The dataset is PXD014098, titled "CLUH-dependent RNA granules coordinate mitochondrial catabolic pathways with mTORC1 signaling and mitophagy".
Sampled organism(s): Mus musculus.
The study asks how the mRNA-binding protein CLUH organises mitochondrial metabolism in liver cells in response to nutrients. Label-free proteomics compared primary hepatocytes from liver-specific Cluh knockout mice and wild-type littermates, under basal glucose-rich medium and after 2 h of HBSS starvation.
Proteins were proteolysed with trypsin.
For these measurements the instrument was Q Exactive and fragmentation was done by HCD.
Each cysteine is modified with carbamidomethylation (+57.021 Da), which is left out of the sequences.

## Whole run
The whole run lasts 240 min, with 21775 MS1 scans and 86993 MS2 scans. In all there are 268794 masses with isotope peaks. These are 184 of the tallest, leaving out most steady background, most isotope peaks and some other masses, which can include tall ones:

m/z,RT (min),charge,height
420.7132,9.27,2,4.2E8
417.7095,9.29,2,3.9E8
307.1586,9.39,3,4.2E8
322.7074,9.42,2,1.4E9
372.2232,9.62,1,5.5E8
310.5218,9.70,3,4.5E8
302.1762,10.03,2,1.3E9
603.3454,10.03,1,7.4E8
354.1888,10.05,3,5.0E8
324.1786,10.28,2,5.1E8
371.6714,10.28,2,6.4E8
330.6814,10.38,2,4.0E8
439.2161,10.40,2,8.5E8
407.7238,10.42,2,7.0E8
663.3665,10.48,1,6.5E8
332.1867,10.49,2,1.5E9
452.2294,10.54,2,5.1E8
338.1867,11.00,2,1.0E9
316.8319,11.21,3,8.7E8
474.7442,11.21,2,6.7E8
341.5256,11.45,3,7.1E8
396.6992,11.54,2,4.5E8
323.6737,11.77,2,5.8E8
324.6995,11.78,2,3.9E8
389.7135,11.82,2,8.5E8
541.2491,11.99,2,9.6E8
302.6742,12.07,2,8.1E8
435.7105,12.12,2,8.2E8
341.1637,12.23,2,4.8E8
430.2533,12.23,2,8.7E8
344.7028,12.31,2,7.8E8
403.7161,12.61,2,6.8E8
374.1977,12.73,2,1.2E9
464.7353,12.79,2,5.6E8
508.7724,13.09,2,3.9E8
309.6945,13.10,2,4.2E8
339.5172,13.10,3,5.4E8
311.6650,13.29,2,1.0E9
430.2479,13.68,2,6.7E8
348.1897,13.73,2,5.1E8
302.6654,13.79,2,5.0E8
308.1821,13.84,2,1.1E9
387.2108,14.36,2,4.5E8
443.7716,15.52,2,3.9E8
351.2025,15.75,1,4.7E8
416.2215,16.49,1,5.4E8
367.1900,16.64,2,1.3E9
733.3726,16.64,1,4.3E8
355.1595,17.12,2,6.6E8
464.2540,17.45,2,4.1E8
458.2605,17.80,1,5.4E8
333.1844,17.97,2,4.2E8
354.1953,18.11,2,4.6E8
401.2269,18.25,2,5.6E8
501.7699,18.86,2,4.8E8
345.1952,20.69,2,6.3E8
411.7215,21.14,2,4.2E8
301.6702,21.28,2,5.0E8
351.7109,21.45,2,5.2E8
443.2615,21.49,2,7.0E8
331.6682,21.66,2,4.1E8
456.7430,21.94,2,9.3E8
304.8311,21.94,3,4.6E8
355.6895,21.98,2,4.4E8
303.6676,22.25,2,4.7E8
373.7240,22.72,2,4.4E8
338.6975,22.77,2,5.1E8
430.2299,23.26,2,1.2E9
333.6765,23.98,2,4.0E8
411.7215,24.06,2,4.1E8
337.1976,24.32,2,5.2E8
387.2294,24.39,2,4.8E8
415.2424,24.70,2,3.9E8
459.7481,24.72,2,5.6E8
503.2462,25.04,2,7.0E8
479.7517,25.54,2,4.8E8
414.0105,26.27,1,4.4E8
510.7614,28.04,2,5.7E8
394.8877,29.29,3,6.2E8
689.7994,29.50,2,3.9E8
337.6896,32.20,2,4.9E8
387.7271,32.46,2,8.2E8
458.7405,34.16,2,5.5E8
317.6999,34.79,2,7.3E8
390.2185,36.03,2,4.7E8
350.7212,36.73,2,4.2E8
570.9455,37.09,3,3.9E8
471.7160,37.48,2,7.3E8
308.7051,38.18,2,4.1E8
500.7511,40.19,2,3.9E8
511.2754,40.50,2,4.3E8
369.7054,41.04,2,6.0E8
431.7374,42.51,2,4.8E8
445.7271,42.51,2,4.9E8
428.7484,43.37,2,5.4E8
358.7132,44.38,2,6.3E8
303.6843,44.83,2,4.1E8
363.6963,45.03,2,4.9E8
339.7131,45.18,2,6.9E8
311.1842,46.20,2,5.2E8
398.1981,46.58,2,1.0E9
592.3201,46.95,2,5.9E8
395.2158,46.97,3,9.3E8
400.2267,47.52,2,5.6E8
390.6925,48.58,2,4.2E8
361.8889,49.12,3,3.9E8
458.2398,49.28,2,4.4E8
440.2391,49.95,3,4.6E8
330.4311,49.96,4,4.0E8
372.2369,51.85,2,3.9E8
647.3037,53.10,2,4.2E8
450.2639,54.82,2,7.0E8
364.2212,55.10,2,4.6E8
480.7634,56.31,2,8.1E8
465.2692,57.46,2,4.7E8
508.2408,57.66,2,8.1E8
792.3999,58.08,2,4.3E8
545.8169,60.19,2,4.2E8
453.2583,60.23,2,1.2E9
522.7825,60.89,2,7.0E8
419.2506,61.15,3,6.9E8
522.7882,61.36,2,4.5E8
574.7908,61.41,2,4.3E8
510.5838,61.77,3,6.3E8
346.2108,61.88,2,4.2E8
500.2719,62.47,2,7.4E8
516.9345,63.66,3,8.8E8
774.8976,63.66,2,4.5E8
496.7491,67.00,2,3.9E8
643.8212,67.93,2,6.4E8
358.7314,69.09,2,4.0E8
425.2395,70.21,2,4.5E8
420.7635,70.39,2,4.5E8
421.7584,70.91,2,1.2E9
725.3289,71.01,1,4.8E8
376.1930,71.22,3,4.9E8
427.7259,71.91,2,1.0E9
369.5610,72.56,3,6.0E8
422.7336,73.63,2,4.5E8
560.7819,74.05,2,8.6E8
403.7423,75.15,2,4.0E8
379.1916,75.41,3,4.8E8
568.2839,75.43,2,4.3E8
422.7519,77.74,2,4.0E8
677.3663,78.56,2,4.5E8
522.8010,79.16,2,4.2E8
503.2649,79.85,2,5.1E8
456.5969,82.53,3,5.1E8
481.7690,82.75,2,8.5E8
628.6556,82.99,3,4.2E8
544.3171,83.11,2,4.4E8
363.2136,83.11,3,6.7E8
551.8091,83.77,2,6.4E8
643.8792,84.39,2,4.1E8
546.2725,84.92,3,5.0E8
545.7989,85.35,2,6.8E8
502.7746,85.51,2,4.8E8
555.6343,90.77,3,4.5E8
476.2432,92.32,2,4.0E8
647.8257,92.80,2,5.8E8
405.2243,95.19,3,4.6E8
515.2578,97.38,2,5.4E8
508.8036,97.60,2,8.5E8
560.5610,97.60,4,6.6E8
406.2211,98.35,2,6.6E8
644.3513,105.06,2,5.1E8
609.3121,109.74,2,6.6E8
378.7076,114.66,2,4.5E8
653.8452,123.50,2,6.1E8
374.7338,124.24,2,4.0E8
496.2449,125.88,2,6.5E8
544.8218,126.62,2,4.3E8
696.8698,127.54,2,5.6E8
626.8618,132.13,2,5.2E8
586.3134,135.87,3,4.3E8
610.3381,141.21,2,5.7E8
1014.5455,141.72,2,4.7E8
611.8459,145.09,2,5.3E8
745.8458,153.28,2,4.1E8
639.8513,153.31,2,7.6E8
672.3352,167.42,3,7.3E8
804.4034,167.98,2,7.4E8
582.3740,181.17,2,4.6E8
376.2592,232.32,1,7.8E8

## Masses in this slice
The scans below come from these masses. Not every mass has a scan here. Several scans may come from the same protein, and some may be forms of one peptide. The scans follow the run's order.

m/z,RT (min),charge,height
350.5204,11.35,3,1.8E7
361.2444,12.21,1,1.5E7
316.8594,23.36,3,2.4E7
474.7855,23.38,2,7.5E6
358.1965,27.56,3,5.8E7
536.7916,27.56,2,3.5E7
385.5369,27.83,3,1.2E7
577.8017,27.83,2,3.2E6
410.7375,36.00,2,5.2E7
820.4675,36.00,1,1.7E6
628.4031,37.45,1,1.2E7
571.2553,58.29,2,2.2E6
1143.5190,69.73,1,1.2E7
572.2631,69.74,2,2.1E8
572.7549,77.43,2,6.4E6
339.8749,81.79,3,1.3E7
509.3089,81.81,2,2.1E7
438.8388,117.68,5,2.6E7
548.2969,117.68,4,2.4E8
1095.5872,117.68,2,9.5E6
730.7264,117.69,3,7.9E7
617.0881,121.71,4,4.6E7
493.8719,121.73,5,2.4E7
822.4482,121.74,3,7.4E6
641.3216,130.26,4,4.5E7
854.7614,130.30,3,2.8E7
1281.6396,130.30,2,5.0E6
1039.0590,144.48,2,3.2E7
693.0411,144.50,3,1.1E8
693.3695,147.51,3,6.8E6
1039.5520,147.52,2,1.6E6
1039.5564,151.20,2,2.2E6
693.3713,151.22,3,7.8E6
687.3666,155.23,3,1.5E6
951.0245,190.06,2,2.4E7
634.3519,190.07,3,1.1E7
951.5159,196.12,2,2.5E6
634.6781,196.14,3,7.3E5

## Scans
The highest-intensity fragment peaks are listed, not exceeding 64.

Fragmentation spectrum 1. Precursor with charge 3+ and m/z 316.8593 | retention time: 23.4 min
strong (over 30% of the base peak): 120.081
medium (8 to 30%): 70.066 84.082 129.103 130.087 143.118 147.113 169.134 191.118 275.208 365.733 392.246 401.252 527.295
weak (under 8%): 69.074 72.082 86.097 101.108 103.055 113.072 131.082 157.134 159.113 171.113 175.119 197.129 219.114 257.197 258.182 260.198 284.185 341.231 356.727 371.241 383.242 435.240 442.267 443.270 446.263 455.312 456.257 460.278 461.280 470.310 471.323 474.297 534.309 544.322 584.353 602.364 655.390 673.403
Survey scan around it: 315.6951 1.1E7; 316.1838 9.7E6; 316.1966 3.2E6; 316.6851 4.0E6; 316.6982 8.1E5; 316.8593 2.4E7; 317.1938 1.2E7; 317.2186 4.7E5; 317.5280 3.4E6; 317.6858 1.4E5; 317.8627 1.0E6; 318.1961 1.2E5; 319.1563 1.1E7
Sequence: FAIRADKK 99%
From: NADH-cytochrome b5 reductase 3 (Cyb5r3, Q9DCN2)
Matched peaks: 120.081 [imm F] | 129.103 [y_1-18] | 84.082 [imm K-17] | 401.252 [y_7^2+] | 147.113 [y_1] | 275.208 [y_2] | 191.118 [a_2] | 130.087 [y_1-17] | 365.733 [y_6^2+] | 392.246 [y_7-18^2+] | 456.257 [int IRAD] | 86.097 [imm L/I] | 356.727 [y_6-18^2+] | 219.114 [b_2] | 257.197 [y_2-18] | 101.108 [imm K] | 341.231 [int AIR] | 258.182 [y_2-17]

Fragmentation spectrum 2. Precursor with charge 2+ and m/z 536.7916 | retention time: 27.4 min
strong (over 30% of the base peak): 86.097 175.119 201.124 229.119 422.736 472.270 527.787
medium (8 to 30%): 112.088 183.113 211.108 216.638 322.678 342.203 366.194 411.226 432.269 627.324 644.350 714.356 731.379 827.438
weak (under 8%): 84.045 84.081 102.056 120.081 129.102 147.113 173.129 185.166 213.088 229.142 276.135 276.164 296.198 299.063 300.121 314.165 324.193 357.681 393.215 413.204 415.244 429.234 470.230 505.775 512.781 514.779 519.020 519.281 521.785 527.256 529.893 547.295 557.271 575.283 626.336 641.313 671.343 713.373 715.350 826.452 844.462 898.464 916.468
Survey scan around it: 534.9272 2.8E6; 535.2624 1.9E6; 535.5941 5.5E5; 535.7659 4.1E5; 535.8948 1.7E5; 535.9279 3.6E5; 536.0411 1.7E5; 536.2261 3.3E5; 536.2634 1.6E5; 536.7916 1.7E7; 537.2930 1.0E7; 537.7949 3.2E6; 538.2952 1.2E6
Sequence: EVISPDTRR 99%
From: NADH-cytochrome b5 reductase 3 (Cyb5r3, Q9DCN2)
Matched peaks: 527.787 [p-18^2+] | 201.124 [a_2] | 229.119 [b_2] | 86.097 [imm L/I] | 472.270 [y_8^2+] | 175.119 [y_1] | 422.736 [y_7^2+] | 432.269 [y_3] | 366.194 [y_6^2+] | 714.356 [y_6-17] | 644.350 [y_5] | 322.678 [y_5^2+] | 627.324 [y_5-17] | 731.379 [y_6] | 827.438 [y_7-17] | 342.203 [b_3] | 112.088 [imm R-17] | 411.226 [b_4-18] | 211.108 [b_2-18] | 314.165 [y_5-17^2+] | 324.193 [b_3-18] | 844.462 [y_7] | 357.681 [y_6-17^2+] | 429.234 [b_4] | 713.373 [y_6-18] | 898.464 [b_8] | 300.121 [int SPD] | 626.336 [y_5-18] | 102.056 [a_1] | 826.452 [y_7-18] | 641.313 [b_6] | 213.088 [int PD] | 413.204 [int ISPD] | 415.244 [y_3-17] | 547.295 [y_4] | 84.045 [imm E-18]

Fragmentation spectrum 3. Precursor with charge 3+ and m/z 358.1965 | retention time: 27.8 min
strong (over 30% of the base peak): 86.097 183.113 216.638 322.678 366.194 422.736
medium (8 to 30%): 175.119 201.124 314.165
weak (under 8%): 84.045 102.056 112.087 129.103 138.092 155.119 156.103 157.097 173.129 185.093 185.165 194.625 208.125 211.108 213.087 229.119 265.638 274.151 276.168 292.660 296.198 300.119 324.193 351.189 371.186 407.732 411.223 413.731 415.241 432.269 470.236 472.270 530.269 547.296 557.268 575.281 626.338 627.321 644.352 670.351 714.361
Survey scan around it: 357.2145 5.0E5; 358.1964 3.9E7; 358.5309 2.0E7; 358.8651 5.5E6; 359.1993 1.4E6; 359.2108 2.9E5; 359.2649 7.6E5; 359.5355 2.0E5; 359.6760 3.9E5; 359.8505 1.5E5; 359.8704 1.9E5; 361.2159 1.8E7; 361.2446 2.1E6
The same neutral mass as scan 2, in a different charge state and at about the same time. The peaks in common include scan 2's y_1, y_3, y_4, y_5, y_5^2+, y_6^2+, y_7^2+ and y_8^2+.
Sequence: EVISPDTRR 99%
From: NADH-cytochrome b5 reductase 3 (Cyb5r3, Q9DCN2)
Matched peaks: 366.194 [y_6^2+] | 86.097 [imm L/I] | 322.678 [y_5^2+] | 422.736 [y_7^2+] | 216.638 [y_3^2+] | 201.124 [a_2] | 175.119 [y_1] | 314.165 [y_5-17^2+] | 274.151 [y_4^2+] | 84.045 [imm E-18] | 211.108 [b_2-18] | 413.731 [y_7-18^2+] | 102.056 [a_1] | 213.087 [int PD] | 627.321 [y_5-17] | 530.269 [y_4-17] | 229.119 [b_2] | 432.269 [y_3] | 644.352 [y_5] | 157.097 [int SP-28] | 300.119 [int SPD] | 112.087 [imm R-17] | 185.093 [int SP] | 324.193 [b_3-18] | 472.270 [y_8^2+] | 265.638 [y_4-17^2+] | 547.296 [y_4] | 415.241 [y_3-17] | 626.338 [y_5-18] | 411.223 [b_4-18] | 714.361 [y_6-17] | 208.125 [y_3-17^2+] | 470.236 [int PDTR]

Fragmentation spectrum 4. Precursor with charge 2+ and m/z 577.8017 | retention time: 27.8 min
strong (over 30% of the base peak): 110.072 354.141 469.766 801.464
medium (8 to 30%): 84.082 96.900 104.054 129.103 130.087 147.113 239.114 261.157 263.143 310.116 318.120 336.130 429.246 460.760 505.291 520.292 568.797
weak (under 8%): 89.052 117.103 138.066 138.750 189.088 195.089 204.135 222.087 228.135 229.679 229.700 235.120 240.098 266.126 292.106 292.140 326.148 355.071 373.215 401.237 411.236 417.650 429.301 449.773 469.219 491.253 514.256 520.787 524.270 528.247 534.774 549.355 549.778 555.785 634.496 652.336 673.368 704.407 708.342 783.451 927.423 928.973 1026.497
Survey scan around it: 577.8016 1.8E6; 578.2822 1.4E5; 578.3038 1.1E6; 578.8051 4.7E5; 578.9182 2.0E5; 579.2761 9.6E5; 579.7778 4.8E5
Sequence: DTHPKFPAGGK 99%
From: NADH-cytochrome b5 reductase 3 (Cyb5r3, Q9DCN2)
Matched peaks: 801.464 [y_8] | 110.072 [imm H] | 354.141 [b_3] | 469.766 [y_9^2+] | 429.246 [y_5] | 129.103 [y_1-18] | 336.130 [b_3-18] | 520.292 [y_10^2+] | 84.082 [imm K-17] | 147.113 [y_1] | 239.114 [int TH] | 568.797 [p-18^2+] | 261.157 [y_3] | 130.087 [y_1-17] | 204.135 [y_2] | 708.342 [b_6-18] | 401.237 [y_8^2+] | 704.407 [y_7] | 235.120 [int HP] | 326.148 [a_3] | 189.088 [a_2]

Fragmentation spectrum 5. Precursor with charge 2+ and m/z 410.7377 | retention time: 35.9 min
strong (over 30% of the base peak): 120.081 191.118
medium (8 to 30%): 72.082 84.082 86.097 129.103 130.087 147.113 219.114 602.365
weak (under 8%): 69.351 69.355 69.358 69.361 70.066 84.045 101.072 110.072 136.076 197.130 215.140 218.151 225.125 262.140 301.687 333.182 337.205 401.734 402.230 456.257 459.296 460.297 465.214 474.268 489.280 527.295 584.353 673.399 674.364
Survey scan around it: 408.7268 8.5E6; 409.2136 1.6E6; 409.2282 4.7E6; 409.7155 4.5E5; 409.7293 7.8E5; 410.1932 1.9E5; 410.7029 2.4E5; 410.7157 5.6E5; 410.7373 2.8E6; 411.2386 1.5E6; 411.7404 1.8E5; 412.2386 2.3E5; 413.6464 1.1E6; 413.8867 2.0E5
Compared with scan 1, this peptide measures about 128.10 Da lighter. The peaks in common include scan 1's b_2 and y_1. Shifted by that mass, divided by the ion's charge: scan 1's y_6^2+ to 301.687 (y_5^2+ here), y_7^2+ to 337.205 (y_6^2+ here).
Sequence: FAIRADK 99%
From: NADH-cytochrome b5 reductase 3 (Cyb5r3, Q9DCN2)
Matched peaks: 120.081 [imm F] | 191.118 [a_2] | 86.097 [imm L/I] | 84.082 [imm K-17] | 147.113 [y_1] | 219.114 [b_2] | 130.087 [y_1-17] | 129.103 [y_1-18] | 602.365 [y_5] | 337.205 [y_6^2+] | 673.399 [y_6] | 674.364 [b_6] | 489.280 [y_4] | 301.687 [y_5^2+] | 401.734 [p-18^2+] | 402.230 [p-17^2+] | 456.257 [int IRAD] | 584.353 [y_5-18] | 333.182 [y_3] | 262.140 [y_2]

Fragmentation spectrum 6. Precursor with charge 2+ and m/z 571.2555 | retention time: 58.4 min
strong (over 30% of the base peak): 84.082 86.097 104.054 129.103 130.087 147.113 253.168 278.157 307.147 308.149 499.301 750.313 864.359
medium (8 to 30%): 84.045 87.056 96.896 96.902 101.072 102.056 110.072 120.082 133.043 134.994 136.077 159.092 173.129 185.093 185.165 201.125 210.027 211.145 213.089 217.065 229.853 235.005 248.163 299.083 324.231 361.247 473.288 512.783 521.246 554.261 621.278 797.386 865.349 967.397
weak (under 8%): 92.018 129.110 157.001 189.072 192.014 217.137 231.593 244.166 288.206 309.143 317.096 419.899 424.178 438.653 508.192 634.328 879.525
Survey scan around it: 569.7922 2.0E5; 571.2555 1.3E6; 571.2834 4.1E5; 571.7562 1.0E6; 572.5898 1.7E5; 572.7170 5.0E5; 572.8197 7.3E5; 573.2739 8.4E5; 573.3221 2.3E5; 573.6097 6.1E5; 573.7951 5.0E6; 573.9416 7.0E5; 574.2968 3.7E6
Sequence: M(+15.99)S(-18.01)QYLENMK 90%
From: NADH-cytochrome b5 reductase 3 (Cyb5r3, Q9DCN2)
Matched peaks: 147.113 [y_1] | 86.097 [imm L/I] | 129.103 [y_1-18] | 84.082 [imm K-17] | 864.359 [b_7] | 130.087 [y_1-17] | 104.054 [imm M] | 750.313 [b_6] | 278.157 [y_2] | 136.077 [imm Y] | 84.045 [imm E-18] | 621.278 [b_5] | 797.386 [y_6] | 101.072 [imm Q] | 521.246 [y_4] | 87.056 [imm N] | 217.065 [b_2] | 102.056 [imm E] | 508.192 [b_4] | 634.328 [y_5] | 189.072 [a_2]

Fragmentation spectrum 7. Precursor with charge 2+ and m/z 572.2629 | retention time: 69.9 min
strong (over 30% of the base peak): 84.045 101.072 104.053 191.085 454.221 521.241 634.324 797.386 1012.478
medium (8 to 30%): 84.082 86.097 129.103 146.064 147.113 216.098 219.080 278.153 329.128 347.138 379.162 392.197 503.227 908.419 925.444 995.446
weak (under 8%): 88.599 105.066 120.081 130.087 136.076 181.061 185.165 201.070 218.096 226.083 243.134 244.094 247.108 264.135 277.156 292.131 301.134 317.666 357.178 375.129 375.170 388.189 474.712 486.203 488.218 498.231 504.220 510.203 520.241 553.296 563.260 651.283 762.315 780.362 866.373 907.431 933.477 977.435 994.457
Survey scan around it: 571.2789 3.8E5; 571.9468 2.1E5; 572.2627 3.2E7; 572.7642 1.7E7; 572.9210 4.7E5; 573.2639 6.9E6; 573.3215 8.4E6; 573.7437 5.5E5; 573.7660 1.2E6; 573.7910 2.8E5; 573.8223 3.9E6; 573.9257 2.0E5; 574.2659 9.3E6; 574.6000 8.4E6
Compared with scan 6, the neutral mass is about 2.01 Da heavier. Shared peaks include that scan's y_1, y_2, y_4, y_5 and y_6. Moved by the same mass: scan 6's b_2 to 219.080, b_4 to 510.203, b_7 to 866.373.
Sequence: MSQYLENMK 99%
From: NADH-cytochrome b5 reductase 3 (Cyb5r3, Q9DCN2)
Matched peaks: 104.053 [imm M] | 797.386 [y_6] | 101.072 [imm Q] | 634.324 [y_5] | 454.221 [y_7-18^2+] | 191.085 [a_2] | 521.241 [y_4] | 1012.478 [y_8] | 84.045 [imm E-18] | 392.197 [y_3] | 86.097 [imm L/I] | 908.419 [y_7-17] | 219.080 [b_2] | 216.098 [int SQ] | 329.128 [b_3-18] | 925.444 [y_7] | 147.113 [y_1] | 278.153 [y_2] | 129.103 [y_1-18] | 347.138 [b_3] | 503.227 [y_4-18] | 84.082 [imm K-17] | 379.162 [int SQY] | 995.446 [y_8-17] | 130.087 [y_1-17] | 357.178 [int LEN] | 136.076 [imm Y] | 498.231 [y_8-17^2+] | 375.170 [y_3-17] | 201.070 [b_2-18] | 244.094 [int EN] | 907.431 [y_7-18] | 264.135 [int QY-28] | 317.666 [y_5^2+] | 243.134 [int LE] | 277.156 [int YL] | 292.131 [int QY] | 780.362 [y_6-17] | 563.260 [p-18^2+] | 510.203 [b_4] | 866.373 [b_7] | 520.241 [int YLEN] | 488.218 [int LENM] | 226.083 [int EN-18]

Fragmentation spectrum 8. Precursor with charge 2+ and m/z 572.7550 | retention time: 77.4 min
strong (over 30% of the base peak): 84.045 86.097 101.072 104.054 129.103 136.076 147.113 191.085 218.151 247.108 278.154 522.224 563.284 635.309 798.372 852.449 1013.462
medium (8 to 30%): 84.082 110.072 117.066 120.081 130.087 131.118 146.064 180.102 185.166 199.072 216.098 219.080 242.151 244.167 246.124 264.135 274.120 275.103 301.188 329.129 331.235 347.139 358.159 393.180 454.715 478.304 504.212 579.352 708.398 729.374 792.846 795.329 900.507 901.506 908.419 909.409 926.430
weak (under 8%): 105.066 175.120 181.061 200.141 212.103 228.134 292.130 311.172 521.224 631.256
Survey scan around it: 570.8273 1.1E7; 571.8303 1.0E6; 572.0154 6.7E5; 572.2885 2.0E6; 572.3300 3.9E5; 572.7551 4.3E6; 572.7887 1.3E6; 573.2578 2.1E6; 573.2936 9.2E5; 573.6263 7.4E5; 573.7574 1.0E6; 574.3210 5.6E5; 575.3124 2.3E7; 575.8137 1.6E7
Against scan 7, this peptide measures about 0.98 Da heavier. The peaks in common include that scan's b_2, b_3, y_1 and y_2. Moved by the same mass: that scan's y_3 to 393.180, y_4 to 522.224, y_5 to 635.309, y_6 to 798.372, y_7 to 926.430.
Sequence: MSQYLEN(+0.98)MK 99%
From: NADH-cytochrome b5 reductase 3 (Cyb5r3, Q9DCN2)
Matched peaks: 86.097 [imm L/I] | 104.054 [imm M] | 101.072 [imm Q] | 798.372 [y_6] | 147.113 [y_1] | 278.154 [y_2] | 129.103 [y_1-18] | 84.045 [imm E-18] | 1013.462 [y_8] | 635.309 [y_5] | 191.085 [a_2] | 136.076 [imm Y] | 522.224 [y_4] | 264.135 [int QY-28] | 84.082 [imm K-17] | 130.087 [y_1-17] | 909.409 [y_7-17] | 393.180 [y_3] | 219.080 [b_2] | 216.098 [int SQ] | 329.129 [b_3-18] | 908.419 [y_7-18] | 454.715 [y_7-18^2+] | 926.430 [y_7] | 504.212 [y_4-18] | 347.139 [b_3] | 358.159 [int LEN(+0.98)] | 521.224 [int YLEN(+0.98)] | 292.130 [int QY]

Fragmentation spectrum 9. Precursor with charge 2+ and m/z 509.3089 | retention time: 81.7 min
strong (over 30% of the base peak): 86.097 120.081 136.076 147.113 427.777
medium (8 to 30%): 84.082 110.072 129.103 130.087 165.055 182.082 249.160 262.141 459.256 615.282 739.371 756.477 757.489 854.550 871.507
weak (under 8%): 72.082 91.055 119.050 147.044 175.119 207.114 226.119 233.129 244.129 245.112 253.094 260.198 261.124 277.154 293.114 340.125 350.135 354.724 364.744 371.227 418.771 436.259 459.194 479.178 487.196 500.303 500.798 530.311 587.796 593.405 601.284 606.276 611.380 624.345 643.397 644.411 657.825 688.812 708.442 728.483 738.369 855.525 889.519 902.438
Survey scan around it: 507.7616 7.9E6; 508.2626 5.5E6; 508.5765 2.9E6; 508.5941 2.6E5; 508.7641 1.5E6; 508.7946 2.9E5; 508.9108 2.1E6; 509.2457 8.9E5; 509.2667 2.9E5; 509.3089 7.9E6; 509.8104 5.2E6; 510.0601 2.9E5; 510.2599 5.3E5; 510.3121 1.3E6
Sequence: YPLRLIDK 99%
From: NADH-cytochrome b5 reductase 3 (Cyb5r3, Q9DCN2)
Matched peaks: 136.076 [imm Y] | 427.777 [y_7^2+] | 86.097 [imm L/I] | 147.113 [y_1] | 129.103 [y_1-18] | 262.141 [y_2] | 84.082 [imm K-17] | 130.087 [y_1-17] | 757.489 [y_6] | 871.507 [b_7] | 854.550 [y_7] | 756.477 [b_6] | 708.442 [int PLRLID] | 233.129 [a_2] | 500.798 [p-17^2+] | 418.771 [y_7-18^2+] | 500.303 [p-18^2+] | 261.124 [b_2] | 728.483 [a_6] | 644.411 [y_5] | 436.259 [b_7^2+] | 643.397 [b_5] | 530.311 [b_4] | 244.129 [y_2-18] | 245.112 [y_2-17]

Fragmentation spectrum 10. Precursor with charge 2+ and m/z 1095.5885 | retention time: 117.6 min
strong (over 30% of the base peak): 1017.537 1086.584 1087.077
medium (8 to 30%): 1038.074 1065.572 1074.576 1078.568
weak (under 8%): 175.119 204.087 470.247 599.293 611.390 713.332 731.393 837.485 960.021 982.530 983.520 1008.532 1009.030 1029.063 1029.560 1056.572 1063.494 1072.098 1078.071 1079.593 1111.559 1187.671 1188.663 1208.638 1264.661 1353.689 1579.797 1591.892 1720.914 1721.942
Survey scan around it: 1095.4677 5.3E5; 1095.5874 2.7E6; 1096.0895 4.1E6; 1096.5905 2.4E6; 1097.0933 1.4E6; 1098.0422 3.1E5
Sequence: DILLRPELEELRNEHSAR 99%
From: NADH-cytochrome b5 reductase 3 (Cyb5r3, Q9DCN2)
Matched peaks: 1087.077 [p-17^2+] | 1086.584 [p-18^2+] | 1038.074 [y_17^2+] | 470.247 [y_4] | 1009.030 [b_17^2+ isotope] | 982.530 [y_8] | 1079.593 [b_9] | 1008.532 [b_17^2+] | 1208.638 [b_10] | 1029.560 [y_17-17^2+] | 1111.559 [y_9] | 1720.914 [b_14] | 611.390 [b_5] | 1353.689 [y_11] | 837.485 [b_7] | 599.293 [y_5] | 1591.892 [b_13] | 713.332 [y_6] | 1579.797 [y_13] | 1029.063 [y_17-18^2+] | 175.119 [y_1]

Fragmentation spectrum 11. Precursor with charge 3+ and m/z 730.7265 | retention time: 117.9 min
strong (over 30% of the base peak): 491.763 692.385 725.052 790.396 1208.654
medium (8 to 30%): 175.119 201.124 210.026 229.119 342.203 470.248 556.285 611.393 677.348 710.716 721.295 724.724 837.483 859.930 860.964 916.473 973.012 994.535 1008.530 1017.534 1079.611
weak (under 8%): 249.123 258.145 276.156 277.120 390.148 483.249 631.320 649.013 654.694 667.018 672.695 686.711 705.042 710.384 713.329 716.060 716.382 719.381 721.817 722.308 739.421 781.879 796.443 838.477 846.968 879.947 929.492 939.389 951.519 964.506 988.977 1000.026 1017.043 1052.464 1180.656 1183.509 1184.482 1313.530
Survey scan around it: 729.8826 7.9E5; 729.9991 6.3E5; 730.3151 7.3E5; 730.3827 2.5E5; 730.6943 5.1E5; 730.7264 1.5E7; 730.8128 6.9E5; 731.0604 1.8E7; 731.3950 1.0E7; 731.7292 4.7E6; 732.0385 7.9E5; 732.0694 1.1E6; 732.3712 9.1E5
Same neutral mass as scan 10, in a different charge state and at about the same time. Shared peaks include that scan's b_5, b_7, b_9, b_10, b_17^2+, y_1, y_4 and y_6.
Sequence: DILLRPELEELRNEHSAR 99%
From: NADH-cytochrome b5 reductase 3 (Cyb5r3, Q9DCN2)
Matched peaks: 491.763 [y_8^2+] | 692.385 [y_17^3+] | 725.052 [p-17^3+] | 790.396 [y_13^2+] | 1208.654 [b_10] | 556.285 [y_9^2+] | 175.119 [y_1] | 860.964 [b_14^2+] | 973.012 [b_16^2+] | 201.124 [a_2] | 1008.530 [b_17^2+] | 677.348 [y_11^2+] | 470.248 [y_4] | 916.473 [y_15-17^2+] | 724.724 [p-18^3+] | 229.119 [b_2] | 1079.611 [b_9] | 837.483 [b_7] | 859.930 [y_14-17^2+] | 342.203 [b_3] | 611.393 [b_5] | 713.329 [y_6] | 739.421 [b_12^2+] | 1180.656 [a_10] | 654.694 [y_16^3+] | 929.492 [b_15^2+] | 964.506 [y_8-18] | 1000.026 [b_17-17^2+] | 796.443 [b_13^2+] | 483.249 [y_8-17^2+] | 781.879 [y_13-17^2+]

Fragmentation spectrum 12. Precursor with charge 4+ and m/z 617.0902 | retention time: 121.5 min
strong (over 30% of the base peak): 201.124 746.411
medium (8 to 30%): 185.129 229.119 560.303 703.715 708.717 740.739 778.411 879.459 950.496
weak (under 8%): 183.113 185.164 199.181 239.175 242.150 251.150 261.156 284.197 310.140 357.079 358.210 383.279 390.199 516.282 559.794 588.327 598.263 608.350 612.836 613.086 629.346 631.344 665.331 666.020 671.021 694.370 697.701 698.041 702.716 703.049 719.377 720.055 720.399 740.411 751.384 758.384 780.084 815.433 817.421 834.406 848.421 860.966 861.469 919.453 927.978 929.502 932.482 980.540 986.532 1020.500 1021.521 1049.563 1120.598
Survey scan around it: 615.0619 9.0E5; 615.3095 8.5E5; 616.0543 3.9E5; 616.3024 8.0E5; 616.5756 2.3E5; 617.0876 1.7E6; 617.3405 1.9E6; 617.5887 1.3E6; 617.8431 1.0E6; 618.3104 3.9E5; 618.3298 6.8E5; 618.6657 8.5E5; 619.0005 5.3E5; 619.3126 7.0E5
Compared with scan 11, the neutral mass is about 275.17 Da heavier. The peaks in common include that scan's b_2, b_14^2+ and b_15^2+. Moved by the same mass, divided by the ion's charge: that scan's y_8^2+ to 629.346 (y_10^2+ here), y_13^2+ to 927.978 (y_15^2+ here), y_16^3+ to 746.411 (y_18^3+ here).
Sequence: DILLRPELEELRNEHSARFK 90%
From: NADH-cytochrome b5 reductase 3 (Cyb5r3, Q9DCN2)
Matched peaks: 746.411 [y_18^3+] | 201.124 [a_2] | 708.717 [y_17^3+] | 879.459 [y_14^2+] | 229.119 [b_2] | 629.346 [y_10^2+] | 608.350 [y_5] | 927.978 [y_15^2+] | 671.021 [y_16^3+] | 861.469 [b_14^2+ isotope] | 612.836 [p-17^4+] | 758.384 [y_12^2+] | 613.086 [p-17^4+ isotope] | 860.966 [b_14^2+] | 383.279 [int LLR] | 929.502 [b_15^2+]

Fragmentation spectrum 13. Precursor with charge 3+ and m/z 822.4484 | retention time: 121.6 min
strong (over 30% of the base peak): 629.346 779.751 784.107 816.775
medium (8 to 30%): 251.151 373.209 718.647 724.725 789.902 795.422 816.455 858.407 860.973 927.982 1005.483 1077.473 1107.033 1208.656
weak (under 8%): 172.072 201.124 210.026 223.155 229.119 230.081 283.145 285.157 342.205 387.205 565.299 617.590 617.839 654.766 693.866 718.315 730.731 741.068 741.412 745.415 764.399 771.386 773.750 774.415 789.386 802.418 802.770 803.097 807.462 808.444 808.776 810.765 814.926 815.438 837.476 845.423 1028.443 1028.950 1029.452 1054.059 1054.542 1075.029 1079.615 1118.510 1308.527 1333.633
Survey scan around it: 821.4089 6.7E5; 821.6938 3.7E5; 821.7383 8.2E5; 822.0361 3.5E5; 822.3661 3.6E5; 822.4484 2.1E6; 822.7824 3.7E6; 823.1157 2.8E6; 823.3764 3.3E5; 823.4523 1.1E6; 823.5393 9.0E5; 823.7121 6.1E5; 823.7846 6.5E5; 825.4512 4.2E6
Same neutral mass as scan 12, at another charge and at about the same time. The peaks in common include scan 12's b_2, b_14^2+, y_10^2+ and y_15^2+.
Sequence: DILLRPELEELRNEHSARFK 90%
From: NADH-cytochrome b5 reductase 3 (Cyb5r3, Q9DCN2)
Matched peaks: 816.775 [p-17^3+] | 629.346 [y_10^2+] | 784.107 [y_19^3+] | 927.982 [y_15^2+] | 1208.656 [b_10] | 816.455 [p-18^3+] | 860.973 [b_14^2+] | 373.209 [y_6^2+] | 201.124 [a_2] | 745.415 [y_6] | 1079.615 [b_9] | 814.926 [y_13^2+] | 693.866 [y_11^2+] | 229.119 [b_2] | 1054.059 [y_17-17^2+] | 342.205 [b_3] | 837.476 [b_7]

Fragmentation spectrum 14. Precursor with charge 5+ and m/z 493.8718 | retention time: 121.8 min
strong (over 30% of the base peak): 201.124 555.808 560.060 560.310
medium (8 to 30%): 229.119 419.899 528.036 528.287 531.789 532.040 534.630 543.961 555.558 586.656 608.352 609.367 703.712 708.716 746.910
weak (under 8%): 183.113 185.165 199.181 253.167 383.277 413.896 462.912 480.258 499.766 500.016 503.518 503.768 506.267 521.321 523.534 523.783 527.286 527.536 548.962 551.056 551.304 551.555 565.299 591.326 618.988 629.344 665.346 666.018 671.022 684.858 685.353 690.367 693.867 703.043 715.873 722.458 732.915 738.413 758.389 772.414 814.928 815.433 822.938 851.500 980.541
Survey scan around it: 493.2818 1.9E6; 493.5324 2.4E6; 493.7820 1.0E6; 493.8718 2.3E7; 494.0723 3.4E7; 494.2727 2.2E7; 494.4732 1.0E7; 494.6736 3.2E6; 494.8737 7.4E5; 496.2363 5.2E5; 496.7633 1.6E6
The same neutral mass as scan 13, in a different charge state and at about the same time. Shared peaks include scan 13's b_2, y_10^2+, y_11^2+ and y_13^2+.
Sequence: DILLRPELEELRNEHSARFK 99%
From: NADH-cytochrome b5 reductase 3 (Cyb5r3, Q9DCN2)
Matched peaks: 201.124 [a_2] | 608.352 [y_5] | 708.716 [y_17^3+] | 229.119 [b_2] | 419.899 [y_10^3+] | 693.867 [y_11^2+] | 758.389 [y_12^2+] | 521.321 [y_4] | 629.344 [y_10^2+] | 671.022 [y_16^3+] | 815.433 [y_13^2+ isotope] | 618.988 [y_15^3+] | 383.277 [int LLR] | 814.928 [y_13^2+] | 685.353 [y_11-17^2+] | 462.912 [y_11^3+] | 591.326 [y_5-17] | 684.858 [y_11-18^2+]

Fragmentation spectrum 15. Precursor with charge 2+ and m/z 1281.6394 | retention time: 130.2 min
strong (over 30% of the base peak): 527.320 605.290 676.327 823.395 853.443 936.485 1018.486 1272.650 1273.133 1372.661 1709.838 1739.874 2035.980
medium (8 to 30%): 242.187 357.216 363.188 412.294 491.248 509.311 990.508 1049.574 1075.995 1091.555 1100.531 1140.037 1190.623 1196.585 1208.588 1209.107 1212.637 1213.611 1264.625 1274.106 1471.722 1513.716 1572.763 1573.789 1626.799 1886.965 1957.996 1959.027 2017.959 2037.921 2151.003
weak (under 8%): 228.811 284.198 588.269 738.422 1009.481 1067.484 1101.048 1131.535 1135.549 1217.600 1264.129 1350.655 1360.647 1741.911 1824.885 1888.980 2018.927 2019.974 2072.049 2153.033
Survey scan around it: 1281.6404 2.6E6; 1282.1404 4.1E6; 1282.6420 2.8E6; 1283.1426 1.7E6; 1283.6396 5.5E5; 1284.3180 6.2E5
Sequence: AVLKDPNDHTVCYLLFANQSEK 99%
From: NADH-cytochrome b5 reductase 3 (Cyb5r3, Q9DCN2)
Matched peaks: 527.320 [b_5] | 1273.133 [p-17^2+] | 2035.980 [y_17] | 1018.486 [y_17^2+] | 823.395 [y_7] | 1272.650 [p-18^2+] | 676.327 [y_6] | 1709.838 [y_14] | 853.443 [b_8] | 1739.874 [b_15] | 936.485 [y_8] | 1372.661 [y_11] | 605.290 [y_5] | 1626.799 [b_14] | 1196.585 [y_20^2+] | 242.187 [int LK] | 1886.965 [b_16] | 1190.623 [b_11] | 1957.996 [b_17] | 1572.763 [y_13] | 2151.003 [y_18] | 1075.995 [y_18^2+] | 363.188 [y_3] | 1140.037 [y_19^2+] | 1212.637 [y_10] | 990.508 [b_9] | 1049.574 [y_9] | 1471.722 [y_12] | 1208.588 [b_21^2+] | 509.311 [b_5-18] | 1091.555 [b_10] | 357.216 [int LKD] | 1513.716 [b_13] | 491.248 [y_4] | 412.294 [b_4] | 2017.959 [y_17-18] | 1131.535 [y_19-17^2+] | 1350.655 [b_12] | 1009.481 [y_17-18^2+] | 1824.885 [y_15] | 284.198 [b_3] | 2072.049 [b_18] | 2018.927 [y_17-17] | 1067.484 [y_18-17^2+] | 588.269 [y_5-17] | 738.422 [b_7] | 1135.549 [b_20-17^2+]

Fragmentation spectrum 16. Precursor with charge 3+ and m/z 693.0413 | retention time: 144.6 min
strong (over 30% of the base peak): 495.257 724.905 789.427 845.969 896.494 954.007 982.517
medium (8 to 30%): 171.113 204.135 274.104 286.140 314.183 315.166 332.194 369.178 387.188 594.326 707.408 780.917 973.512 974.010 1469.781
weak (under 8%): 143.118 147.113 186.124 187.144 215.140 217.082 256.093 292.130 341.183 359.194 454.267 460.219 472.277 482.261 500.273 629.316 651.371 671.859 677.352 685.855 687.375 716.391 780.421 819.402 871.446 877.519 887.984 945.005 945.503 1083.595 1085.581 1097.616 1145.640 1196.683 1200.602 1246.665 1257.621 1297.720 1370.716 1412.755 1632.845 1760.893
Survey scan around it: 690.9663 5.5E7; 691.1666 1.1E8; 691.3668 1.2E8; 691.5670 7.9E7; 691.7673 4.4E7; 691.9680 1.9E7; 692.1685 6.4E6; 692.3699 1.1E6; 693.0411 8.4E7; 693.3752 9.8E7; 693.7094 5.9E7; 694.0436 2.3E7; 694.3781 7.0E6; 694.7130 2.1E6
Sequence: IGDTIEFRGPNGLLVYQGK 99%
From: NADH-cytochrome b5 reductase 3 (Cyb5r3, Q9DCN2)
Matched peaks: 982.517 [y_18^2+] | 789.427 [y_14^2+] | 845.969 [y_15^2+] | 724.905 [y_13^2+] | 495.257 [y_4] | 896.494 [y_16^2+] | 954.007 [y_17^2+] | 204.135 [y_2] | 286.140 [b_3] | 974.010 [y_18-17^2+] | 594.326 [y_5] | 369.178 [b_4-18] | 387.188 [b_4] | 707.408 [y_6] | 332.194 [y_3] | 171.113 [b_2] | 973.512 [y_18-18^2+] | 274.104 [int GDT] | 315.166 [y_3-17] | 780.917 [y_14-17^2+] | 314.183 [y_3-18] | 472.277 [a_5] | 651.371 [y_12^2+] | 217.082 [int DT] | 780.421 [y_14-18^2+] | 292.130 [int YQ] | 187.144 [int TI-28] | 143.118 [a_2] | 359.194 [a_4] | 1370.716 [b_13] | 256.093 [int GDT-18] | 1257.621 [b_12] | 629.316 [b_6] | 945.503 [y_17-18^2+ isotope] | 1145.640 [y_11] | 482.261 [b_5-18] | 147.113 [y_1] | 215.140 [int TI] | 500.273 [b_5] | 877.519 [y_8] | 887.984 [y_16-17^2+] | 945.005 [y_17-18^2+] | 1200.602 [b_11] | 186.124 [y_2-18] | 716.391 [y_13-17^2+] | 685.855 [b_13^2+] | 677.352 [b_13-17^2+]

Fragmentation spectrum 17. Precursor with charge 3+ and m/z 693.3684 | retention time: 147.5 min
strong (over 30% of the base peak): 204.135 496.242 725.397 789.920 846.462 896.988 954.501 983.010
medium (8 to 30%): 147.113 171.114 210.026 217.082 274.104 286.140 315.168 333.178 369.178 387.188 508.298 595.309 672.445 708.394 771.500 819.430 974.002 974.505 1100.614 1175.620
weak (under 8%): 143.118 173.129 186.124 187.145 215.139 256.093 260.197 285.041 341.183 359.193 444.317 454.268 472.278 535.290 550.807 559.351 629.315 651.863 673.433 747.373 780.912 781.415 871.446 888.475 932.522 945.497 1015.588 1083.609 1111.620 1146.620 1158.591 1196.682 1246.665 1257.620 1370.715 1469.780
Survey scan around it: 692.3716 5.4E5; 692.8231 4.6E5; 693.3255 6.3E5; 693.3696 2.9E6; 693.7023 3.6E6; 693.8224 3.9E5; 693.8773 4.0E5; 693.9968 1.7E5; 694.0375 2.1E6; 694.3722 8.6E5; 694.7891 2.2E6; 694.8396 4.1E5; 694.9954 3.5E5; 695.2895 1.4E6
Relative to scan 16, this peptide measures about 0.98 Da heavier. Recurring here: that scan's b_2, b_3, b_4, b_6, b_12, b_13, y_1 and y_2. Moved by the same mass: that scan's y_3 to 333.178, y_4 to 496.242, y_5 to 595.309, y_6 to 708.394, y_11 to 1146.620.
Sequence: IGDTIEFRGPNGLLVYQ(+0.98)GK 99%
From: NADH-cytochrome b5 reductase 3 (Cyb5r3, Q9DCN2)
Matched peaks: 983.010 [y_18^2+] | 789.920 [y_14^2+] | 846.462 [y_15^2+] | 954.501 [y_17^2+] | 896.988 [y_16^2+] | 725.397 [y_13^2+] | 496.242 [y_4] | 204.135 [y_2] | 286.140 [b_3] | 974.505 [y_18-17^2+] | 369.178 [b_4-18] | 171.114 [b_2] | 595.309 [y_5] | 387.188 [b_4] | 708.394 [y_6] | 147.113 [y_1] | 315.168 [y_3-18] | 974.002 [y_18-18^2+] | 333.178 [y_3] | 274.104 [int GDT] | 217.082 [int DT] | 187.145 [int TI-28] | 1370.715 [b_13] | 143.118 [a_2] | 1146.620 [y_11] | 781.415 [y_14-18^2+ isotope] | 186.124 [y_2-18] | 945.497 [y_17-18^2+] | 651.863 [y_12^2+] | 629.315 [b_6] | 256.093 [int GDT-18] | 780.912 [y_14-18^2+] | 215.139 [int TI] | 359.193 [a_4] | 1257.620 [b_12] | 888.475 [y_16-17^2+]

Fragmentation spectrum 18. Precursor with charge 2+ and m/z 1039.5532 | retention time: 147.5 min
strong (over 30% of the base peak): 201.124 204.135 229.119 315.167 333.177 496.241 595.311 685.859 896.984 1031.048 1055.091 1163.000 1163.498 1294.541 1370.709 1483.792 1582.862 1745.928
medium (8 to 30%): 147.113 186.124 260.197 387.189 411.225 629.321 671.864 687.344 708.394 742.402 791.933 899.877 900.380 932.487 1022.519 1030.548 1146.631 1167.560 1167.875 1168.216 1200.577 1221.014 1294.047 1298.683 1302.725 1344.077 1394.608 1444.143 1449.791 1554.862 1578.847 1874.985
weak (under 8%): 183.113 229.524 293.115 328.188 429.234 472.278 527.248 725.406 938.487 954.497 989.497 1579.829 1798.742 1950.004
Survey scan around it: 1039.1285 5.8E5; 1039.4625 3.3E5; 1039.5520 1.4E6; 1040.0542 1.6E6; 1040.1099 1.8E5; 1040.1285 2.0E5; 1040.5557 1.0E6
The same neutral mass as scan 17, in a different charge state and at about the same time. Shared peaks include that scan's y_3, y_4, y_5, y_6, y_11, y_13^2+, y_16^2+ and y_17^2+.
Sequence: IGDTIEFRGPNGLLVYQ(+0.98)GK 99%
From: NADH-cytochrome b5 reductase 3 (Cyb5r3, Q9DCN2)
Matched peaks: 496.241 [y_4] | 1582.862 [b_15] | 204.135 [y_2] | 896.984 [y_16^2+] | 1483.792 [b_14] | 1031.048 [p-17^2+] | 685.859 [b_13^2+] | 595.311 [y_5] | 333.177 [y_3] | 315.167 [y_3-18] | 1745.928 [b_16] | 1370.709 [b_13] | 1874.985 [b_17] | 932.487 [b_8] | 1554.862 [a_15] | 1030.548 [p-18^2+] | 1449.791 [y_13] | 147.113 [y_1] | 742.402 [b_14^2+] | 629.321 [b_6] | 708.394 [y_6] | 791.933 [b_15^2+] | 387.189 [b_4] | 1146.631 [y_11] | 1302.725 [y_12] | 1578.847 [y_14] | 186.124 [y_2-18] | 725.406 [y_13^2+] | 989.497 [b_9] | 954.497 [y_17^2+] | 293.115 [int YQ(+0.98)]

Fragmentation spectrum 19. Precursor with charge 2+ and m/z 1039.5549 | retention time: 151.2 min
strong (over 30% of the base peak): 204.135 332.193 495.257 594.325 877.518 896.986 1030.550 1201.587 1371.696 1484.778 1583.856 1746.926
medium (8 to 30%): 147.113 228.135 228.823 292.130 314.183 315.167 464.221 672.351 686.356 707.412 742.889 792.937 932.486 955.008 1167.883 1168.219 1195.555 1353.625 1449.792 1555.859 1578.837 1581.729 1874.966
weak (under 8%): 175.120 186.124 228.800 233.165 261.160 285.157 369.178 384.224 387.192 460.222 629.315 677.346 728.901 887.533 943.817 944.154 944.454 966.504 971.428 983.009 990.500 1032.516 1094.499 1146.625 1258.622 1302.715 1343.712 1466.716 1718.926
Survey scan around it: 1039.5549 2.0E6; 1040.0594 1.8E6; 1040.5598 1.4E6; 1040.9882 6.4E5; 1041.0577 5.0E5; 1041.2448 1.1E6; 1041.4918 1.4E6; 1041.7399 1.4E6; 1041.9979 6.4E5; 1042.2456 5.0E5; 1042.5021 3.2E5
Same precursor as scan 18, but 4 min later. A modification may sit on another residue here, which would move the fragments between the two sites. Recurring here: that scan's b_17, y_1, y_2, y_11, y_12, y_13, y_14 and y_16^2+.
Sequence: IGDTIEFRGPN(+0.98)GLLVYQGK 98%
From: NADH-cytochrome b5 reductase 3 (Cyb5r3, Q9DCN2)
Matched peaks: 495.257 [y_4] | 1201.587 [b_11] | 1583.856 [b_15] | 204.135 [y_2] | 877.518 [y_8] | 896.986 [y_16^2+] | 1746.926 [b_16] | 332.193 [y_3] | 594.325 [y_5] | 1484.778 [b_14] | 1030.550 [p-18^2+] | 1371.696 [b_13] | 315.167 [y_3-17] | 1874.966 [b_17] | 742.889 [b_14^2+] | 314.183 [y_3-18] | 686.356 [b_13^2+] | 932.486 [b_8] | 707.412 [y_6] | 1449.792 [y_13] | 1555.859 [a_15] | 147.113 [y_1] | 292.130 [int YQ] | 1578.837 [y_14] | 677.346 [b_13-18^2+] | 966.504 [b_18^2+] | 1258.622 [b_12] | 1718.926 [a_16] | 629.315 [b_6] | 1146.625 [y_11] | 369.178 [b_4-18] | 1302.715 [y_12] | 387.192 [b_4] | 983.009 [y_18^2+] | 186.124 [y_2-18]

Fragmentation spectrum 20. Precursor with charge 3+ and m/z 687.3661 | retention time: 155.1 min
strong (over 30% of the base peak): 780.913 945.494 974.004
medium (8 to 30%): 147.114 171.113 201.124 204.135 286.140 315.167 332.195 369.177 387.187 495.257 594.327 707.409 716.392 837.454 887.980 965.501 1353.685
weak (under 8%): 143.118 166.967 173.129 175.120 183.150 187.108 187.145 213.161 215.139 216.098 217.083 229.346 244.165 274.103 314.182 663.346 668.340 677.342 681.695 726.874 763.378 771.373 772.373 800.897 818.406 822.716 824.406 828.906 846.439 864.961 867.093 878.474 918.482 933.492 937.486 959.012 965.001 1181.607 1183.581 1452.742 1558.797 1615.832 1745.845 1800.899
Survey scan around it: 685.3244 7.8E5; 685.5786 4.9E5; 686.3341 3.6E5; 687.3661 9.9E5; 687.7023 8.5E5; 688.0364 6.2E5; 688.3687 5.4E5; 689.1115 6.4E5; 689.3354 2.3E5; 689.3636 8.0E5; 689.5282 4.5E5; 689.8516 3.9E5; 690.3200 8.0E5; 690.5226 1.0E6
Compared with scan 16, this peptide measures about 17.03 Da lighter. The peaks in common include scan 16's b_3, b_4, y_1, y_2, y_3, y_4, y_5 and y_6. Moved by the same mass, divided by the ion's charge: scan 16's b_11 to 1183.581, b_13 to 1353.685, b_13^2+ to 677.342, y_13^2+ to 716.392, y_14^2+ to 780.913.
Sequence: IGDTIEFRGPN(-17.03)GLLVYQGK 65%
From: NADH-cytochrome b5 reductase 3 (Cyb5r3, Q9DCN2), if the peptide is right
Matched peaks: 974.004 [y_18^2+] | 780.913 [y_14^2+] | 945.494 [y_17^2+] | 716.392 [y_13^2+] | 837.454 [y_15^2+] | 495.257 [y_4] | 887.980 [y_16^2+] | 204.135 [y_2] | 171.113 [b_2] | 594.327 [y_5] | 965.501 [y_18-18^2+ isotope] | 286.140 [b_3] | 147.114 [y_1] | 332.195 [y_3] | 1353.685 [b_13] | 387.187 [b_4] | 707.409 [y_6] | 369.177 [b_4-18] | 315.167 [y_3-17] | 187.145 [int TI-28] | 965.001 [y_18-18^2+] | 215.139 [int TI] | 217.083 [int DT] | 143.118 [a_2] | 864.961 [b_16^2+] | 677.342 [b_13^2+] | 274.103 [int GDT] | 1183.581 [b_11] | 681.695 [p-17^3+] | 187.108 [y_2-17] | 314.182 [y_3-18] | 213.161 [int LV] | 668.340 [b_13-18^2+]

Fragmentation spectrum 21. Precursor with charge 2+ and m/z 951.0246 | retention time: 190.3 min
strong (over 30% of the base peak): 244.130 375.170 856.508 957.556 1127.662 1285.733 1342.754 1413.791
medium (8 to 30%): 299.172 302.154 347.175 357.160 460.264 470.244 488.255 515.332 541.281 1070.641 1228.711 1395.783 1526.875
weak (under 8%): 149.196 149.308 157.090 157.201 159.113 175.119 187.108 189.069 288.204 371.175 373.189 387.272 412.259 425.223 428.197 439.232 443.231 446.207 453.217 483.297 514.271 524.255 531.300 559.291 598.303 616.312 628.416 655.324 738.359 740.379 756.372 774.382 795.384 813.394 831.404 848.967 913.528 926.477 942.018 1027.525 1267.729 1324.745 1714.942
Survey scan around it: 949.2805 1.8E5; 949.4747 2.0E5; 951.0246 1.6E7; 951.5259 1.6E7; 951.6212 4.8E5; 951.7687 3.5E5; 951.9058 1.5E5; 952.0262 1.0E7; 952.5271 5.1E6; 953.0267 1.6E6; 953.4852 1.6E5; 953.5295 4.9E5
Sequence: SVGMIAGGTGITPMLQVIR 99%
From: NADH-cytochrome b5 reductase 3 (Cyb5r3, Q9DCN2)
Matched peaks: 1342.754 [y_13] | 1413.791 [y_14] | 957.556 [y_8] | 856.508 [y_7] | 1127.662 [y_10] | 244.130 [b_3] | 1285.733 [y_12] | 375.170 [b_4] | 1228.711 [y_11] | 299.172 [int IAGG] | 1526.875 [y_15] | 470.244 [b_5-18] | 1070.641 [y_9] | 357.160 [b_4-18] | 347.175 [a_4] | 488.255 [b_5] | 541.281 [b_6-18] | 302.154 [int GMI] | 515.332 [y_4] | 1395.783 [y_14-18] | 1324.745 [y_13-18] | 387.272 [y_3] | 159.113 [a_2] | 175.119 [y_1] | 288.204 [y_2] | 756.372 [b_9-18] | 813.394 [b_10-18] | 187.108 [b_2] | 373.189 [int MLQ] | 628.416 [y_5] | 926.477 [b_11-18] | 942.018 [p-18^2+] | 598.303 [b_7-18] | 559.291 [b_6] | 189.069 [int GM] | 531.300 [a_6] | 655.324 [b_8-18] | 1027.525 [b_12-18] | 443.231 [int ITPM] | 831.404 [b_10] | 774.382 [b_9] | 616.312 [b_7] | 1267.729 [y_12-18] | 848.967 [y_17-18^2+] | 1714.942 [y_17]

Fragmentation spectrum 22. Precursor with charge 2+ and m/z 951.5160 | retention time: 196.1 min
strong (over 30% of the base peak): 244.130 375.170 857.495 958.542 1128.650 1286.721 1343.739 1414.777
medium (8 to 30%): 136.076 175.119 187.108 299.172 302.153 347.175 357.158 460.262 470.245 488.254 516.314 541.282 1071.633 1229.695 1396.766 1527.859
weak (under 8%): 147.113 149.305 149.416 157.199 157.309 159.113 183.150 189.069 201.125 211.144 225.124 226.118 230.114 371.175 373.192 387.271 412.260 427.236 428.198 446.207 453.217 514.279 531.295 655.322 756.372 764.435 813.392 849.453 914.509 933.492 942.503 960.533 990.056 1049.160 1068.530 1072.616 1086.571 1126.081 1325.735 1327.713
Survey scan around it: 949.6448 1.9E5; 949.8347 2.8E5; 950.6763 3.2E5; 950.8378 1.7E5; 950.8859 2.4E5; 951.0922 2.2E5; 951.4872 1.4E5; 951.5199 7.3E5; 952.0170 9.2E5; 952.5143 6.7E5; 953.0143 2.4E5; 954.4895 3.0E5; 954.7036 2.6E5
Relative to scan 21, this peptide measures about 0.98 Da heavier. Shared peaks include scan 21's b_2, b_3, b_4, b_5, y_1 and y_3. Moved by the same mass: scan 21's y_4 to 516.314, y_7 to 857.495, y_8 to 958.542, y_9 to 1071.633, y_10 to 1128.650.
Sequence: SVGMIAGGTGITPMLQ(+0.98)VIR 99%
From: NADH-cytochrome b5 reductase 3 (Cyb5r3, Q9DCN2)
Matched peaks: 1414.777 [y_14] | 1343.739 [y_13] | 958.542 [y_8] | 1128.650 [y_10] | 857.495 [y_7] | 244.130 [b_3] | 375.170 [b_4] | 1286.721 [y_12] | 1229.695 [y_11] | 299.172 [int IAGG] | 1527.859 [y_15] | 357.158 [b_4-18] | 541.282 [b_6-18] | 470.245 [b_5-18] | 347.175 [a_4] | 1071.633 [y_9] | 488.254 [b_5] | 460.262 [a_5] | 1396.766 [y_14-18] | 175.119 [y_1] | 302.153 [int GMI] | 516.314 [y_4] | 187.108 [b_2] | 1325.735 [y_13-18] | 159.113 [a_2] | 387.271 [y_3] | 373.192 [int GMIA] | 849.453 [y_17-18^2+] | 942.503 [p-18^2+] | 655.322 [b_8-18] | 189.069 [int GM] | 764.435 [y_15^2+] | 226.118 [b_3-18] | 813.392 [b_10-18] | 756.372 [b_9-18]

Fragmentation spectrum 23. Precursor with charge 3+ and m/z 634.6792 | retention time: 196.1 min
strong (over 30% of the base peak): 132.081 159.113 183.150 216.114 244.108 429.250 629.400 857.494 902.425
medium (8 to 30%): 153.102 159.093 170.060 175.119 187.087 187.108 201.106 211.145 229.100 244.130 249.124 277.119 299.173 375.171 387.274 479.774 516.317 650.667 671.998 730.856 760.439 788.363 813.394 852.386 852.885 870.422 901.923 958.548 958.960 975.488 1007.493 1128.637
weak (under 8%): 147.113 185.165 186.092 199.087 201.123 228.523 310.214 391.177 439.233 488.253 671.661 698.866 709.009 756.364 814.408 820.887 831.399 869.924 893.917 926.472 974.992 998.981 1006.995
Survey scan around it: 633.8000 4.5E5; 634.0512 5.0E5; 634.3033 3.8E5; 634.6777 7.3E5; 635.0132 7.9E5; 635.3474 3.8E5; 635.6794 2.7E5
Same neutral mass as scan 22, in a different charge state and at about the same time. Recurring here: scan 22's b_4, b_5, y_1, y_3, y_4, y_7, y_8 and y_10.
Sequence: SVGMIAGGTGITPMLQ(+0.98)VIR 99%
From: NADH-cytochrome b5 reductase 3 (Cyb5r3, Q9DCN2)
Matched peaks: 857.494 [y_7] | 429.250 [y_7^2+] | 159.113 [a_2] | 629.400 [y_5] | 958.548 [y_8] | 760.439 [y_6] | 516.317 [y_4] | 244.130 [b_3] | 187.108 [b_2] | 479.774 [y_8^2+] | 387.274 [y_3] | 175.119 [y_1] | 813.394 [b_10-18] | 299.173 [int IAGG] | 1128.637 [y_10] | 375.171 [b_4] | 756.364 [b_9-18] | 831.399 [b_10] | 488.253 [b_5] | 926.472 [b_11-18]

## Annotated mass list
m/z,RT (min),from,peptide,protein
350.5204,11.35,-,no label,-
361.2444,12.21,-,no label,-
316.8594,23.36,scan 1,FAIRADKK,Cyb5r3
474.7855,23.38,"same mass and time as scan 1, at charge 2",FAIRADKK,Cyb5r3
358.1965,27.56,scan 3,EVISPDTRR,Cyb5r3
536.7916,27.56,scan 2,EVISPDTRR,Cyb5r3
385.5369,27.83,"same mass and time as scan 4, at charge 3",DTHPKFPAGGK,Cyb5r3
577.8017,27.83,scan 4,DTHPKFPAGGK,Cyb5r3
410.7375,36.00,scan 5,FAIRADK,Cyb5r3
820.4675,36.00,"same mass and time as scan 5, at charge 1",FAIRADK,Cyb5r3
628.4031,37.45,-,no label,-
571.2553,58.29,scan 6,M(+15.99)S(-18.01)QYLENMK,Cyb5r3
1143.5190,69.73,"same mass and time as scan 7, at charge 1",MSQYLENMK,Cyb5r3
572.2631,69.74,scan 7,MSQYLENMK,Cyb5r3
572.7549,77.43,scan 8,MSQYLEN(+0.98)MK,Cyb5r3
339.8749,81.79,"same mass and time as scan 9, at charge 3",YPLRLIDK,Cyb5r3
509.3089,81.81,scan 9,YPLRLIDK,Cyb5r3
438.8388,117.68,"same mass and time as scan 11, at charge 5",DILLRPELEELRNEHSAR,Cyb5r3
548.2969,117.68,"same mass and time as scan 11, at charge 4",DILLRPELEELRNEHSAR,Cyb5r3
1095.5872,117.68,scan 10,DILLRPELEELRNEHSAR,Cyb5r3
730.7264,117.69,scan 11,DILLRPELEELRNEHSAR,Cyb5r3
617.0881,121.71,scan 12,DILLRPELEELRNEHSARFK,Cyb5r3
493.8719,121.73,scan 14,DILLRPELEELRNEHSARFK,Cyb5r3
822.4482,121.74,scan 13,DILLRPELEELRNEHSARFK,Cyb5r3
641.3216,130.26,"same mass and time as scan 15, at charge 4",AVLKDPNDHTVCYLLFANQSEK,Cyb5r3
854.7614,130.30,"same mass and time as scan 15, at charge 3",AVLKDPNDHTVCYLLFANQSEK,Cyb5r3
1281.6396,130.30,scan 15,AVLKDPNDHTVCYLLFANQSEK,Cyb5r3
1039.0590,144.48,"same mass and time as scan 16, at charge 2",IGDTIEFRGPNGLLVYQGK,Cyb5r3
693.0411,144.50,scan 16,IGDTIEFRGPNGLLVYQGK,Cyb5r3
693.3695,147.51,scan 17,IGDTIEFRGPNGLLVYQ(+0.98)GK,Cyb5r3
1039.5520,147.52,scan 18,IGDTIEFRGPNGLLVYQ(+0.98)GK,Cyb5r3
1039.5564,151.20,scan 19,IGDTIEFRGPN(+0.98)GLLVYQGK,Cyb5r3
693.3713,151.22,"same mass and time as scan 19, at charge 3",IGDTIEFRGPN(+0.98)GLLVYQGK,Cyb5r3
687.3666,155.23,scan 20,IGDTIEFRGPN(-17.03)GLLVYQGK (uncertain),"Cyb5r3, if the peptide is right"
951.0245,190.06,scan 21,SVGMIAGGTGITPMLQVIR,Cyb5r3
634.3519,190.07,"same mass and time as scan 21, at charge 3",SVGMIAGGTGITPMLQVIR,Cyb5r3
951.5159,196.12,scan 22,SVGMIAGGTGITPMLQ(+0.98)VIR,Cyb5r3
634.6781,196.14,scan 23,SVGMIAGGTGITPMLQ(+0.98)VIR,Cyb5r3

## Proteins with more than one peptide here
- Scans 1, 2, 3, 4, 5, 6, 7, 8, 9, 10, 11, 12, 13, 14, 15, 16, 17, 18, 19, 21, 22 and 23: 11 peptides of NADH-cytochrome b5 reductase 3 (Cyb5r3, Q9DCN2). These scans cover residues 43-59, 116-154, 157-164 and 174-234 of its 301 residues. Scan 20 may belong here too.